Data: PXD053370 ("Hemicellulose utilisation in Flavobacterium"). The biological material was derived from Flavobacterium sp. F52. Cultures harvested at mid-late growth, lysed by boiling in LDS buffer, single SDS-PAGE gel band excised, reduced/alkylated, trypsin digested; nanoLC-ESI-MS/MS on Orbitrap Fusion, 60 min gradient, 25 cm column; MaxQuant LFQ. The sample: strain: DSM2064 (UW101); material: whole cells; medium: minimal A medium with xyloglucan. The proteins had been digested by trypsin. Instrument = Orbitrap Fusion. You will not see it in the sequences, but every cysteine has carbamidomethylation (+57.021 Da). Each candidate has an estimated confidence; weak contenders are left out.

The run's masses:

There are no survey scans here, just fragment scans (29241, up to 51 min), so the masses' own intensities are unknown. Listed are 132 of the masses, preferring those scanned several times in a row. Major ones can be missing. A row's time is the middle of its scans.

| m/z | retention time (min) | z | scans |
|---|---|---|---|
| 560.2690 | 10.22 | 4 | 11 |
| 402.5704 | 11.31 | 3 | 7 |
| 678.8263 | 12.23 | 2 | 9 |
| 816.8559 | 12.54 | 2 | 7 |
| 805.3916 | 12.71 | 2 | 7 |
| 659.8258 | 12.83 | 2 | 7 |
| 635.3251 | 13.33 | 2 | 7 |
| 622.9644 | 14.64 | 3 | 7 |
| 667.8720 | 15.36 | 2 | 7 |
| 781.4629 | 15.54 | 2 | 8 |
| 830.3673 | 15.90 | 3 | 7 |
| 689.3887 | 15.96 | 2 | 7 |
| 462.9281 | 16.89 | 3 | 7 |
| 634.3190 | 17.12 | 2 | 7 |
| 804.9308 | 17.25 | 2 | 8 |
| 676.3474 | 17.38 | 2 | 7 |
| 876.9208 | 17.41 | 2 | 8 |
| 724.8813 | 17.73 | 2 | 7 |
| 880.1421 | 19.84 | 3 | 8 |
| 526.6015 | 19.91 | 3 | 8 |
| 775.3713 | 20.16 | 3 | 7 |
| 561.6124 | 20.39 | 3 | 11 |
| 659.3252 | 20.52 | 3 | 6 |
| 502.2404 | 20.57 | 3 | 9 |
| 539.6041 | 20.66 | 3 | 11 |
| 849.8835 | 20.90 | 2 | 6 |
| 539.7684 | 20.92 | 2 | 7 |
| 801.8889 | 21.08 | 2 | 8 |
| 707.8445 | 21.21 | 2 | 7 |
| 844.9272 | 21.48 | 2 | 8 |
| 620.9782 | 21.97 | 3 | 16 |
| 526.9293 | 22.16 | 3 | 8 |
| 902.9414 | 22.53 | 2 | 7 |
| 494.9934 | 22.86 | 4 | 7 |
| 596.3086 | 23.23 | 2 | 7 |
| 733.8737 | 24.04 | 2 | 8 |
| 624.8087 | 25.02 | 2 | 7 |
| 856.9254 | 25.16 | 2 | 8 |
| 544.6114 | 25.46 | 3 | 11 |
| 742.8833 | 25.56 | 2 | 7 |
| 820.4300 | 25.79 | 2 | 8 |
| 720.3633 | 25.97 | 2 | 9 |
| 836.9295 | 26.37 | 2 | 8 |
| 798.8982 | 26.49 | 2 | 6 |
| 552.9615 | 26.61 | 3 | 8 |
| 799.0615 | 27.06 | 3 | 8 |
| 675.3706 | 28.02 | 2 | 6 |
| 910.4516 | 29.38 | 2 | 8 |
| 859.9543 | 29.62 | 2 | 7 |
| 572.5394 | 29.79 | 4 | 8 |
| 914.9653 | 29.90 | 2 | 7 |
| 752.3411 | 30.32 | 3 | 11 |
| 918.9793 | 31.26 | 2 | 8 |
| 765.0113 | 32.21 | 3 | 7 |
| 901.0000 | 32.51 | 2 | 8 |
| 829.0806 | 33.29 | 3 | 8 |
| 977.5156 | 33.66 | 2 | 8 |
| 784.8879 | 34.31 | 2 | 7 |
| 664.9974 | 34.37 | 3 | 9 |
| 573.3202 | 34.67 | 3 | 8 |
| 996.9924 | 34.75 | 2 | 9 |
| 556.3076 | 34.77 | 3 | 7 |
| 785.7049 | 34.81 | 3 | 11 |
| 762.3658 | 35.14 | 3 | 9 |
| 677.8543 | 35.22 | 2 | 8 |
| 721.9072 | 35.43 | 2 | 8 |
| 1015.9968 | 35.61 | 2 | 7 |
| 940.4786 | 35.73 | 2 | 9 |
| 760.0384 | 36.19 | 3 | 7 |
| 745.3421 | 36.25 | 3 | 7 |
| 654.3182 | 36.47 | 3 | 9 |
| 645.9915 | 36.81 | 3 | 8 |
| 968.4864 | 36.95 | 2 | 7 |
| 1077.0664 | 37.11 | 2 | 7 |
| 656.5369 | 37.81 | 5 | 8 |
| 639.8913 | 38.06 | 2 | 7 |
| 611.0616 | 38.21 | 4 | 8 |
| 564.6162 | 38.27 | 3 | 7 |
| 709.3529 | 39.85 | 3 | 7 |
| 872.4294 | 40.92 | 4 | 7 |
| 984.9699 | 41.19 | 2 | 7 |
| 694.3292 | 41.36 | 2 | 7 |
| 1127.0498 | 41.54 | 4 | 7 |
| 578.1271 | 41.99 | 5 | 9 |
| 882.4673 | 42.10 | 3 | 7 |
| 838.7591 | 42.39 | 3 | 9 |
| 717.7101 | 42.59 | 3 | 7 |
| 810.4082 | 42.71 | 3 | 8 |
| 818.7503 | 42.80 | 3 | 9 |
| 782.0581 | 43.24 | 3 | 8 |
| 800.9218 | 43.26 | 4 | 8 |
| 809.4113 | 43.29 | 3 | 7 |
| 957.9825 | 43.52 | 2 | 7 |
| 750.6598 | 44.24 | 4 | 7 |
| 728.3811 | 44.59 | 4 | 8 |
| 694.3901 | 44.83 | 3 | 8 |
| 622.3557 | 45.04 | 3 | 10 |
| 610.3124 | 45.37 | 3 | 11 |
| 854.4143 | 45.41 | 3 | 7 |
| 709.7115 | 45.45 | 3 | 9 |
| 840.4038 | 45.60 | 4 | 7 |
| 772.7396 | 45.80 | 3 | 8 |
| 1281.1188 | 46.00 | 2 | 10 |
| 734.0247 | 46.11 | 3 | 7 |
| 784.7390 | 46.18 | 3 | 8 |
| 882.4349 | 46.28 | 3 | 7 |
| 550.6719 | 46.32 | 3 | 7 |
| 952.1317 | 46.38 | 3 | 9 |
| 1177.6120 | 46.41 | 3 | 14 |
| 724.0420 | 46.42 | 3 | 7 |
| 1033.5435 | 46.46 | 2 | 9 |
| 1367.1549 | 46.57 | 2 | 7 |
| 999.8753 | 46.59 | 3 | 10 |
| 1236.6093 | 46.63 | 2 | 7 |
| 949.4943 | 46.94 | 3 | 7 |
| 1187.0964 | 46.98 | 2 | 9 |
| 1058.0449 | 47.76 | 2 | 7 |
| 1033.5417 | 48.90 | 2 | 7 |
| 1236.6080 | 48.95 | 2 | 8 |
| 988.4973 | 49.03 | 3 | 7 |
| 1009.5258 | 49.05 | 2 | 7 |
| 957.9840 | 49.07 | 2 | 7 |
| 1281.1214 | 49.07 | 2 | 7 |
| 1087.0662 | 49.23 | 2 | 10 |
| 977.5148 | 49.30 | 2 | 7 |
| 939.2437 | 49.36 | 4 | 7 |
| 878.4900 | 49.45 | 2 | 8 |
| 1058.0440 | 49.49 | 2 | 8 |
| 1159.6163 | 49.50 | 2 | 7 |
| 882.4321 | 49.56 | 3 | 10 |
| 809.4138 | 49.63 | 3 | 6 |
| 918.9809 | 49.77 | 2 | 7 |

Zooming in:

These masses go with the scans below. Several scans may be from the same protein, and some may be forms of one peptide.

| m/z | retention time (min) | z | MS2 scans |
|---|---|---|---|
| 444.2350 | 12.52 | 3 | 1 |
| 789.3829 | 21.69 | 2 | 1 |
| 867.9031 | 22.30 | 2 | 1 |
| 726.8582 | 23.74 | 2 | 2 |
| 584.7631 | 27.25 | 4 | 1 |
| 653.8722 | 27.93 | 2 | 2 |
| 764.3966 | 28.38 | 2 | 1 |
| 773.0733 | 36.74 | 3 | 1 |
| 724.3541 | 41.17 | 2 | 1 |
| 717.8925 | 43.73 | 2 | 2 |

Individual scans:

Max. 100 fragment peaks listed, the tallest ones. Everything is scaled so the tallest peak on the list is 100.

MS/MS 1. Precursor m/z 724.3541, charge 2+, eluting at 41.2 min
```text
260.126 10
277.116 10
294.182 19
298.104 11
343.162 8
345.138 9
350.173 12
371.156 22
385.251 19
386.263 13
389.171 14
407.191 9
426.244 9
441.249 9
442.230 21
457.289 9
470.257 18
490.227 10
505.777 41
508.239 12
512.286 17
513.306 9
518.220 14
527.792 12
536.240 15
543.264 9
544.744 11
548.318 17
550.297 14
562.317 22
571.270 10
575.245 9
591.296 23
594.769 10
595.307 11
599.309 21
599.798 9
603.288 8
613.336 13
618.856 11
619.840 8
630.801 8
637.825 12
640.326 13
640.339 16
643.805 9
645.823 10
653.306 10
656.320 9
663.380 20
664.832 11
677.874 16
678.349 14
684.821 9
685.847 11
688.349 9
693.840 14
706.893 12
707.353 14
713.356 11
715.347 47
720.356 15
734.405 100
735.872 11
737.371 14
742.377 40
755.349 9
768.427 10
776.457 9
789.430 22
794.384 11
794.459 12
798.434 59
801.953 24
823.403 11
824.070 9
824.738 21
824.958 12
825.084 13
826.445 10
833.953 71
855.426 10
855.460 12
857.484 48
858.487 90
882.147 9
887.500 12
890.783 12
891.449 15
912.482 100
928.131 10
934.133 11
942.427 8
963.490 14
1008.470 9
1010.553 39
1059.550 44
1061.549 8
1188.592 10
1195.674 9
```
Proposed peptide: TGTEFGLETAFFK [99%]
Marked peaks: {"294.182": "y2", "441.249": "y3", "512.286": "y4", "613.336": "y5", "742.377": "y6", "855.460": "y7", "912.482": "y8", "1059.550": "y9", "1188.592": "y10", "260.126": "b3", "389.171": "b4", "536.240": "b5", "664.832": "y12-H2O^2", "371.156": "b4-H2O", "518.220": "b5-H2O", "575.245": "b6-H2O", "508.239": "a5", "715.347": "precursor-H2O^2"}

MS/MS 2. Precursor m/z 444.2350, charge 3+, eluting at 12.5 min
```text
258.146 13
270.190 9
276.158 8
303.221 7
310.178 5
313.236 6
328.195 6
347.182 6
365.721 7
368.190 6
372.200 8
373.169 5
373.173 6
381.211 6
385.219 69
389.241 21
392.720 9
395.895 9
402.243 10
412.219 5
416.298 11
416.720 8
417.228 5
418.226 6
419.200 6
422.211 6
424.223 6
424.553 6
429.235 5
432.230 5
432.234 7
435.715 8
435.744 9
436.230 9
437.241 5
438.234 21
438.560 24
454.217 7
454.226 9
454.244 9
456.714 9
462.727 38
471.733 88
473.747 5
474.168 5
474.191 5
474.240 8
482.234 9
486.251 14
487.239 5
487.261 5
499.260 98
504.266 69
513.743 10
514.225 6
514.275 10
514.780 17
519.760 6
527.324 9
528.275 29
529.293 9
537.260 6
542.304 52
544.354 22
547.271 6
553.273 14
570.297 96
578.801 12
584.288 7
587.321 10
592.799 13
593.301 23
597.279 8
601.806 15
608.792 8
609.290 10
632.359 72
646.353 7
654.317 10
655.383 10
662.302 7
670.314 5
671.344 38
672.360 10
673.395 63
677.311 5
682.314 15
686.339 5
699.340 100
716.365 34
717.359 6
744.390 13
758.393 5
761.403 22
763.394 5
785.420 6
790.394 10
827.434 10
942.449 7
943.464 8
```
Proposed peptide: RLDNAEKDLEK [99%]
Marked peaks: {"276.158": "y2", "389.241": "y3", "504.266": "y4", "632.359": "y5", "761.403": "y6", "416.720": "y7^2", "473.747": "y8^2", "270.190": "b2", "385.219": "b3", "499.260": "b4", "570.297": "b5", "699.340": "b6", "827.434": "b7", "942.449": "b8", "471.733": "b8^2", "528.275": "b9^2", "592.799": "b10^2", "258.146": "y2-H2O", "486.251": "y4-H2O", "487.239": "y4-NH3", "372.200": "y6-H2O^2", "578.801": "y10-H2O^2", "368.190": "b3-NH3", "482.234": "b4-NH3", "553.273": "b5-NH3", "682.314": "b6-NH3", "462.727": "b8-H2O^2", "519.760": "b9-NH3^2", "584.288": "b10-NH3^2", "542.304": "a5", "671.344": "a6", "438.234": "precursor-H2O^3", "438.560": "precursor-NH3^3", "373.169": "EKD internal"}

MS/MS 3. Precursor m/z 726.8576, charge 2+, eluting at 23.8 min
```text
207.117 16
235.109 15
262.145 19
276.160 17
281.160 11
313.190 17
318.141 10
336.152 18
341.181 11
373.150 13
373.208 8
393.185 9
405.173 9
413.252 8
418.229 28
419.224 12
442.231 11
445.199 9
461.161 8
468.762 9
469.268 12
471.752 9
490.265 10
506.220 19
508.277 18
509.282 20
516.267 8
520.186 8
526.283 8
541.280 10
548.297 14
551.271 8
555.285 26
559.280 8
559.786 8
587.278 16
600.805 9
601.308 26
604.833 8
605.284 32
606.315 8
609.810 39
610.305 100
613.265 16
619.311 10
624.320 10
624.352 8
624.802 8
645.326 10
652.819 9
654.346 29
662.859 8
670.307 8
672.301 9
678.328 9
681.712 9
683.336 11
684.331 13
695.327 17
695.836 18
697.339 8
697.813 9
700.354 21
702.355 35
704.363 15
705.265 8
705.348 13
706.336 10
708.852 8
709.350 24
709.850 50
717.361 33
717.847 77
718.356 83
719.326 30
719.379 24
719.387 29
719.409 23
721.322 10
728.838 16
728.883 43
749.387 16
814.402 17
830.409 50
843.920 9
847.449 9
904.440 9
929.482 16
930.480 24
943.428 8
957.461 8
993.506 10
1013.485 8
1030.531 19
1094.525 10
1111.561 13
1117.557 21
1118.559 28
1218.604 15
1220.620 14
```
Proposed peptide: SFTSTVQFHGVDK [99%]
Source protein: 4-hydroxythreonine-4-phosphate dehydrogenase (NU08_1647, A0A444W0G0, Flavobacterium anhuiense)
Marked peaks: {"418.229": "y4", "555.285": "y5", "702.355": "y6", "830.409": "y7", "929.482": "y8", "1030.531": "y9", "1117.557": "y10", "559.280": "y10^2", "1218.604": "y11", "609.810": "y11^2", "683.336": "y12^2", "235.109": "b2", "336.152": "b3", "684.331": "y6-H2O", "1013.485": "y9-NH3", "600.805": "y11-H2O^2", "318.141": "b3-H2O", "405.173": "b4-H2O", "506.220": "b5-H2O", "605.284": "b6-H2O", "587.278": "b11-H2O^2", "717.847": "precursor-H2O^2", "718.356": "precursor-NH3^2", "559.786": "y10^2 isotope", "1118.559": "y10 isotope"}

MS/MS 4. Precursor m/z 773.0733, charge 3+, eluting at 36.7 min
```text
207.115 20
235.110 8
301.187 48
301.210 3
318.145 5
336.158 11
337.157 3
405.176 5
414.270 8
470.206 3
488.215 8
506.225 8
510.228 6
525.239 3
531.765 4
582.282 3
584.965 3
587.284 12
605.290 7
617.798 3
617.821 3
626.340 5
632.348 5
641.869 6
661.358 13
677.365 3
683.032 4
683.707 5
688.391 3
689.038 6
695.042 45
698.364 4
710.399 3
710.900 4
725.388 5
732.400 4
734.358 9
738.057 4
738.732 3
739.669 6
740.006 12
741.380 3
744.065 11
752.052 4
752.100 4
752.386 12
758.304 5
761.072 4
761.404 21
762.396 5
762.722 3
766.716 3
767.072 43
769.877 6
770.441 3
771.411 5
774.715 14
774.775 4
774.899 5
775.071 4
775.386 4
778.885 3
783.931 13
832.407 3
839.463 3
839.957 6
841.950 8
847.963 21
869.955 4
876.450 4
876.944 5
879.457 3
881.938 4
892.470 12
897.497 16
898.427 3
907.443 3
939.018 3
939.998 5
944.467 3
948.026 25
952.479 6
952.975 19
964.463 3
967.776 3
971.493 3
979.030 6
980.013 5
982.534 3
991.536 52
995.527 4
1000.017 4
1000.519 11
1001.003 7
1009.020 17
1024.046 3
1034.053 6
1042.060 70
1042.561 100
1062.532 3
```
Relative to scan 3, the neutral mass is about 864.50 Da heavier. Shared peaks include that scan's b2 and b3. Moved by the same mass, divided by the ion's charge: scan 3's y10^2 to 991.536 (y18^2 here), y11^2 to 1042.060 (y19^2 here).
Proposed peptide: SFTSTVQFHGVDKLDQIIPGK [99%]
Source protein: 4-hydroxythreonine-4-phosphate dehydrogenase (NU08_1647, A0A444W0G0, Flavobacterium anhuiense)
Marked peaks: {"301.187": "y3", "414.270": "y4", "770.441": "y7", "641.869": "y12^2", "710.399": "y13^2", "783.931": "y14^2", "847.963": "y15^2", "897.497": "y16^2", "948.026": "y17^2", "991.536": "y18^2", "661.358": "y18^3", "1042.060": "y19^2", "695.042": "y19^3", "744.065": "y20^3", "235.110": "b2", "336.158": "b3", "898.427": "b8", "952.479": "b17^2", "1009.020": "b18^2", "939.018": "y17-H2O^2", "982.534": "y18-H2O^2", "318.145": "b3-H2O", "405.176": "b4-H2O", "506.225": "b5-H2O", "605.290": "b6-H2O", "587.284": "b11-H2O^2", "1000.017": "b18-H2O^2", "767.072": "precursor-H2O^3", "710.900": "y13^2 isotope", "1042.561": "y19^2 isotope"}

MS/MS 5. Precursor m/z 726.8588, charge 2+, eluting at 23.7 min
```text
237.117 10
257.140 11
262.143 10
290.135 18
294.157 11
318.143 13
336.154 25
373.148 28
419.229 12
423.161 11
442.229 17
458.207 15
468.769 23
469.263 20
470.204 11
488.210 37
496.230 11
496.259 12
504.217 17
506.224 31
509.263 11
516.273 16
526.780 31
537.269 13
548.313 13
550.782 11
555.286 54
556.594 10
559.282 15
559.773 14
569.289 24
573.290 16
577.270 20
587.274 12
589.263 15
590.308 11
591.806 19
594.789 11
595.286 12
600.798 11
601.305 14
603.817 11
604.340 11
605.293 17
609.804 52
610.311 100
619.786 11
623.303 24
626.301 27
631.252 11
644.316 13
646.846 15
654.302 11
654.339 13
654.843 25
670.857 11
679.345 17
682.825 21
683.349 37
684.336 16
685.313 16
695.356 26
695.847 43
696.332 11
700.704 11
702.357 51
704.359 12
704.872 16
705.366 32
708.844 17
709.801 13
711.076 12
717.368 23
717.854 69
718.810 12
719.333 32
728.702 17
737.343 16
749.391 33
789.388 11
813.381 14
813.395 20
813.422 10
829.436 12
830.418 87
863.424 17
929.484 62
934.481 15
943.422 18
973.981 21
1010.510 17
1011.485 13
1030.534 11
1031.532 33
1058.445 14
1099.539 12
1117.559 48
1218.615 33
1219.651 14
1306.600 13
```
The same precursor as scan 3 and at about the same time. Shared peaks include that scan's y7, y8, y9, y10, y10^2, y11, y11^2 and y12^2.
Proposed peptide: SFTSTVQFHGVDK [99%]
Source protein: 4-hydroxythreonine-4-phosphate dehydrogenase (NU08_1647, A0A444W0G0, Flavobacterium anhuiense)
Marked peaks: {"262.143": "y2", "555.286": "y5", "702.357": "y6", "830.418": "y7", "929.484": "y8", "1030.534": "y9", "1117.559": "y10", "559.282": "y10^2", "1218.615": "y11", "609.804": "y11^2", "683.349": "y12^2", "336.154": "b3", "623.303": "b6", "1306.600": "b12", "537.269": "y5-H2O", "684.336": "y6-H2O", "813.395": "y7-NH3", "1099.539": "y10-H2O", "550.782": "y10-NH3^2", "600.798": "y11-H2O^2", "601.305": "y11-NH3^2", "318.143": "b3-H2O", "506.224": "b5-H2O", "605.293": "b6-H2O", "717.854": "precursor-H2O^2", "290.135": "TST internal", "294.157": "HGV internal"}

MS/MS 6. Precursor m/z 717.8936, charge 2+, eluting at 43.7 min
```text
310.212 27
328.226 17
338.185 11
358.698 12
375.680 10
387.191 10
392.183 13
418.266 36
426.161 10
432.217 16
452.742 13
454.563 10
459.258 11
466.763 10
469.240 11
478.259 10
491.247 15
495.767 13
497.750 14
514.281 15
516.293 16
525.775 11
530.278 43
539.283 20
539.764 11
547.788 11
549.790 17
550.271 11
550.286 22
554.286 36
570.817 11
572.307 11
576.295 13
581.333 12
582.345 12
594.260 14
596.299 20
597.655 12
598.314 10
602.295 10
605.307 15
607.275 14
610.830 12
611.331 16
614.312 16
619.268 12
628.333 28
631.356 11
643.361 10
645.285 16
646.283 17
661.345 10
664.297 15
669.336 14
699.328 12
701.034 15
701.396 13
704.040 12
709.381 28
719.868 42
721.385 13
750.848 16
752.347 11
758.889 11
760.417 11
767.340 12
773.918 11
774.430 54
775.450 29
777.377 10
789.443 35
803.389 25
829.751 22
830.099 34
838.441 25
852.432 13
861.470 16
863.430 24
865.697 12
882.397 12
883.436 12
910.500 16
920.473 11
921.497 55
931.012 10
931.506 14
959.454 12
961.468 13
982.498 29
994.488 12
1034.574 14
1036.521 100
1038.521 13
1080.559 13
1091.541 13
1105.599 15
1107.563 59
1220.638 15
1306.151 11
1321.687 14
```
Proposed peptide: ITLADFENIIASK [99%]
Source protein: tRNA pseudouridine synthase A (truA, A0ABY0LT66, Flavobacterium anhuiense)
Marked peaks: {"418.266": "y4", "774.430": "y7", "921.497": "y8", "1036.521": "y9", "1107.563": "y10", "554.286": "y10^2", "1220.638": "y11", "610.830": "y11^2", "1321.687": "y12", "328.226": "b3", "514.281": "b5", "661.345": "b6", "452.742": "y8-NH3^2", "310.212": "b3-H2O", "709.381": "precursor-NH3^2", "611.331": "y11^2 isotope"}

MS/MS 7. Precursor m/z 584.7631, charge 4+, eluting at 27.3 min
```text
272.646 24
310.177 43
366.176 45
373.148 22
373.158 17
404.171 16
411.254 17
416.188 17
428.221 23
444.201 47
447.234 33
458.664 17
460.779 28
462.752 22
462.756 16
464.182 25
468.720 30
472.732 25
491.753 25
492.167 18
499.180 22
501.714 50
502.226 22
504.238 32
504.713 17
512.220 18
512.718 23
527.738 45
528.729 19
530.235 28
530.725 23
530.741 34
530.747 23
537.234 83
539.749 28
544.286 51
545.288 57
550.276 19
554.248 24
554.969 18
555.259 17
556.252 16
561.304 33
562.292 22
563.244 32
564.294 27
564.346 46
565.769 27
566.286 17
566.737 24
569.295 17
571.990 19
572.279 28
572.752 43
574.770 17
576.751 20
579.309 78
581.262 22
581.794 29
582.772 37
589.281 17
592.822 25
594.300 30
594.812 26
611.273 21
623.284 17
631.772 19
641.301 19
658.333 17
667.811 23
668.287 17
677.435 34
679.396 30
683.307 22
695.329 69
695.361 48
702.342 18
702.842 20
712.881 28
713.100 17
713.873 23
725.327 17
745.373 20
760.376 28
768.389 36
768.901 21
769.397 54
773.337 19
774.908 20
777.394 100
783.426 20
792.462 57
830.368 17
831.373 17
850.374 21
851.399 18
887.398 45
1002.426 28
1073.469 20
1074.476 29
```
Proposed peptide: DLHFKDYSWAADGGDNPHYK [99%]
Marked peaks: {"310.177": "y2", "447.234": "y3", "544.286": "y4", "272.646": "y4^2", "658.333": "y5", "830.368": "y7", "887.398": "y8", "444.201": "y8^2", "1002.426": "y9", "501.714": "y9^2", "1073.469": "y10", "537.234": "y10^2", "572.752": "y11^2", "527.738": "y18^4", "366.176": "b3", "667.811": "b11^2", "725.327": "b12^2", "641.301": "y5-NH3", "528.729": "y10-NH3^2", "623.284": "b10-H2O^2", "773.337": "b14-H2O^2", "416.188": "SWAA internal", "831.373": "y7 isotope"}

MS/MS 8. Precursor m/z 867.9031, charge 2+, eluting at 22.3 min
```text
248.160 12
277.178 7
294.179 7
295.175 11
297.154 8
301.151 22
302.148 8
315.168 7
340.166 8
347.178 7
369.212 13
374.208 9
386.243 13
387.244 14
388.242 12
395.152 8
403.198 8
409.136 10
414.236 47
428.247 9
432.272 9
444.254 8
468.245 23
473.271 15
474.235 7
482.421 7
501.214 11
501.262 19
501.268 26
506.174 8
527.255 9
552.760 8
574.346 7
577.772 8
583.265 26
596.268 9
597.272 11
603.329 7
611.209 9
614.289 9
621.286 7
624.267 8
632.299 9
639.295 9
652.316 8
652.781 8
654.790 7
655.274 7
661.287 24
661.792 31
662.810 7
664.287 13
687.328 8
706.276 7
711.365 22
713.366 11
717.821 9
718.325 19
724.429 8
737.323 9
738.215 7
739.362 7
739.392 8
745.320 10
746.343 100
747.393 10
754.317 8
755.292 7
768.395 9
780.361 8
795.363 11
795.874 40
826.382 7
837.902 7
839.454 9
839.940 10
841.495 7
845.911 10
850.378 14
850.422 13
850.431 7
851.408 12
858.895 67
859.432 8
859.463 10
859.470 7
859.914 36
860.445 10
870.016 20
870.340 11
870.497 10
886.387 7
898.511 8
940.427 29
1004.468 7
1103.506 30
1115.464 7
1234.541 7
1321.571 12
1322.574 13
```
Proposed peptide: SGVGISMYNDKN(deam)GYTK [99%]
Marked peaks: {"248.160": "y2", "468.245": "y4", "583.265": "y5", "711.365": "y6", "826.382": "y7", "940.427": "y8", "1103.506": "y9", "1234.541": "y10", "1321.571": "y11", "661.287": "y11^2", "717.821": "y12^2", "746.343": "y13^2", "795.874": "y14^2", "301.151": "b4", "414.236": "b5", "501.268": "b6", "632.299": "b7", "795.363": "b8", "652.781": "y11-NH3^2", "737.323": "y13-H2O^2", "614.289": "b7-H2O", "473.271": "a6", "858.895": "precursor-H2O^2", "661.792": "y11^2 isotope", "1322.574": "y11 isotope"}

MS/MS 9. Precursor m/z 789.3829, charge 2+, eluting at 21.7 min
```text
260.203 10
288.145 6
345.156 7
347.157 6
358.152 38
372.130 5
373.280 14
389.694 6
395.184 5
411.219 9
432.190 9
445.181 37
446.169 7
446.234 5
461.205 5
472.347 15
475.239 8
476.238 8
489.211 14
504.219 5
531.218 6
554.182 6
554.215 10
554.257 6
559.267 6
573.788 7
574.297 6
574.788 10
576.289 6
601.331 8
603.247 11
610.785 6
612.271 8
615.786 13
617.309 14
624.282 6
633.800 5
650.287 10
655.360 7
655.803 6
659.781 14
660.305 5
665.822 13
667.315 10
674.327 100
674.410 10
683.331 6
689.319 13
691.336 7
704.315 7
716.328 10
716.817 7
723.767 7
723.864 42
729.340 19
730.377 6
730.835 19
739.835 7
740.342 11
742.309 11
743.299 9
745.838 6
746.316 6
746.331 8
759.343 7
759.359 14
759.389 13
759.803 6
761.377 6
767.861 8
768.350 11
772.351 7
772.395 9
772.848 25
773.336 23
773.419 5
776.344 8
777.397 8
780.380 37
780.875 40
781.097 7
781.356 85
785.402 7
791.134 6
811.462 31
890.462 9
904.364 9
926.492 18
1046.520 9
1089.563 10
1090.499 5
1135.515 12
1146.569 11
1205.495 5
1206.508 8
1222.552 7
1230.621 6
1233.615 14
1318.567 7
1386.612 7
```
Proposed peptide: MVNSGYDHSDVILK [99%]
Marked peaks: {"373.280": "y3", "472.347": "y4", "674.410": "y6", "811.462": "y7", "926.492": "y8", "1089.563": "y9", "1146.569": "y10", "573.788": "y10^2", "1233.615": "y11", "617.309": "y11^2", "674.327": "y12^2", "723.864": "y13^2", "345.156": "b3", "432.190": "b4", "489.211": "b5", "904.364": "b8", "1205.495": "b11", "603.247": "b11^2", "1318.567": "b12", "659.781": "b12^2", "716.328": "b13^2", "665.822": "y12-NH3^2", "780.380": "precursor-H2O^2", "780.875": "precursor-NH3^2"}
Likely also present: GHYSPAEINDDFSK, charge 2, m/z 790.35; its peaks: b3 358.152, b4 445.181, b7 742.309, y11 1222.552

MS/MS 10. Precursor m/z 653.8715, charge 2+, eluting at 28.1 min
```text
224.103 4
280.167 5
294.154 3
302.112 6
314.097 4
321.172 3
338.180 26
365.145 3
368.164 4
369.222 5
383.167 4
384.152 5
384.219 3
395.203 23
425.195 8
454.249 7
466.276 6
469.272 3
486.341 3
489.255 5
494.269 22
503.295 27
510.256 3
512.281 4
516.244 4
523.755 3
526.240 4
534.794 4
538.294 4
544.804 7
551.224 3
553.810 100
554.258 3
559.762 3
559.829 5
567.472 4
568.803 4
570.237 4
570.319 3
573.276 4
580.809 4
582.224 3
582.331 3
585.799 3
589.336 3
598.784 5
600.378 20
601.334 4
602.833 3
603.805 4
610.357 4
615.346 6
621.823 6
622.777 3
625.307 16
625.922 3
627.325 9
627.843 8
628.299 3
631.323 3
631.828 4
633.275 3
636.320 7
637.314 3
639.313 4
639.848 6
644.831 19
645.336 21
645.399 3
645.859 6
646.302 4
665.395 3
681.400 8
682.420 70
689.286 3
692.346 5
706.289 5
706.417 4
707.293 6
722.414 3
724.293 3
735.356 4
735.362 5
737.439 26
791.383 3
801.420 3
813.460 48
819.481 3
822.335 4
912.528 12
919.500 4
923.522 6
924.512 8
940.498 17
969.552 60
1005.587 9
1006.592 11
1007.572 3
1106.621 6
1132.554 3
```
Proposed peptide: SIHGVMPVTIPR [90%]
Marked peaks: {"682.420": "y6", "813.460": "y7", "912.528": "y8", "969.552": "y9", "1106.621": "y10", "553.810": "y10^2", "610.357": "y11^2", "338.180": "b3", "395.203": "b4", "494.269": "b5", "625.307": "b6", "469.272": "y4-NH3", "665.395": "y6-NH3", "544.804": "y10-H2O^2", "601.334": "y11-H2O^2", "466.276": "a5", "294.154": "HGV internal", "425.195": "HGVM internal"}

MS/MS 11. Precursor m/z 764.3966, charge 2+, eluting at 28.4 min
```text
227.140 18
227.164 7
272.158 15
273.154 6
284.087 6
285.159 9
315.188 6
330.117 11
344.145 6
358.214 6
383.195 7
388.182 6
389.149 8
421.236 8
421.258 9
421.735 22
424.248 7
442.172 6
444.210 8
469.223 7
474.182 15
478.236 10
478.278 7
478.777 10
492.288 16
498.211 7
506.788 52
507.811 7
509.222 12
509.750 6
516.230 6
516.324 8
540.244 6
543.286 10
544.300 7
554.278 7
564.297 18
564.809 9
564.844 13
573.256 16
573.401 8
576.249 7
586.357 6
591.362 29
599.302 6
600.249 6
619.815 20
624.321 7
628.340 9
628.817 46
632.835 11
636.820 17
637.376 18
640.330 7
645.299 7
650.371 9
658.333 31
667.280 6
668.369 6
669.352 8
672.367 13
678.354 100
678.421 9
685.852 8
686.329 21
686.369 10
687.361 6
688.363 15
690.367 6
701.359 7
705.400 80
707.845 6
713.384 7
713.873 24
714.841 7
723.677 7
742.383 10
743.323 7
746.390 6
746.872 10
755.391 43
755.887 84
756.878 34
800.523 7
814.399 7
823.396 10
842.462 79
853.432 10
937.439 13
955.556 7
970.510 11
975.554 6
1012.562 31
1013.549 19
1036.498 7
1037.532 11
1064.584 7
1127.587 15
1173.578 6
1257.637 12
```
Proposed peptide: TAVEN(deam)GLHNVAFVR [99%]
Source protein: tRNA (guanine-N(7)-)-methyltransferase (trmB, A0ABY0L841, Flavobacterium anhuiense)
Marked peaks: {"421.258": "y3", "492.288": "y4", "591.362": "y5", "705.400": "y6", "842.462": "y7", "421.735": "y7^2", "955.556": "y8", "478.278": "y8^2", "1012.562": "y9", "506.788": "y9^2", "1127.587": "y10", "564.297": "y10^2", "628.817": "y11^2", "678.354": "y12^2", "713.873": "y13^2", "272.158": "b3", "516.230": "b5", "573.256": "b6", "686.329": "b7", "823.396": "b8", "937.439": "b9", "469.223": "b9^2", "1036.498": "b10", "554.278": "b11^2", "619.815": "y11-H2O^2", "669.352": "y12-H2O^2", "383.195": "b4-H2O", "498.211": "b5-H2O", "509.750": "b10-H2O^2", "755.391": "precursor-H2O^2", "755.887": "precursor-NH3^2", "344.145": "VEN(deam) internal"}

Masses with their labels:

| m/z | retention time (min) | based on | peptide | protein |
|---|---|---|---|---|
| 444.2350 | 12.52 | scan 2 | RLDNAEKDLEK | - |
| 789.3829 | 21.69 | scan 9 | MVNSGYDHSDVILK | - |
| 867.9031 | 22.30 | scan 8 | SGVGISMYNDKN(deam)GYTK | - |
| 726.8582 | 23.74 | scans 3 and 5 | SFTSTVQFHGVDK | 4-hydroxythreonine-4-phosphate dehydrogenase (A0A444W0G0) |
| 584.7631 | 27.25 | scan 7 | DLHFKDYSWAADGGDNPHYK | - |
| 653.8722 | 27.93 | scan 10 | SIHGVMPVTIPR | - |
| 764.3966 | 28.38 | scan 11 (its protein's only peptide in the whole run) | TAVEN(deam)GLHNVAFVR | trmB (rests on one peptide) |
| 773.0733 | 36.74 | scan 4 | SFTSTVQFHGVDKLDQIIPGK | 4-hydroxythreonine-4-phosphate dehydrogenase (A0A444W0G0) |
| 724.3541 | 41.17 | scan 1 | TGTEFGLETAFFK | - |
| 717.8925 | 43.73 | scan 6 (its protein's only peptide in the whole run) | ITLADFENIIASK | truA (rests on one peptide) |

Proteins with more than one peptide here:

- Scans 3, 4 and 5: 2 peptides of 4-hydroxythreonine-4-phosphate dehydrogenase (NU08_1647, A0A444W0G0, Flavobacterium anhuiense). These scans cover residues 55-75 of its 349 residues.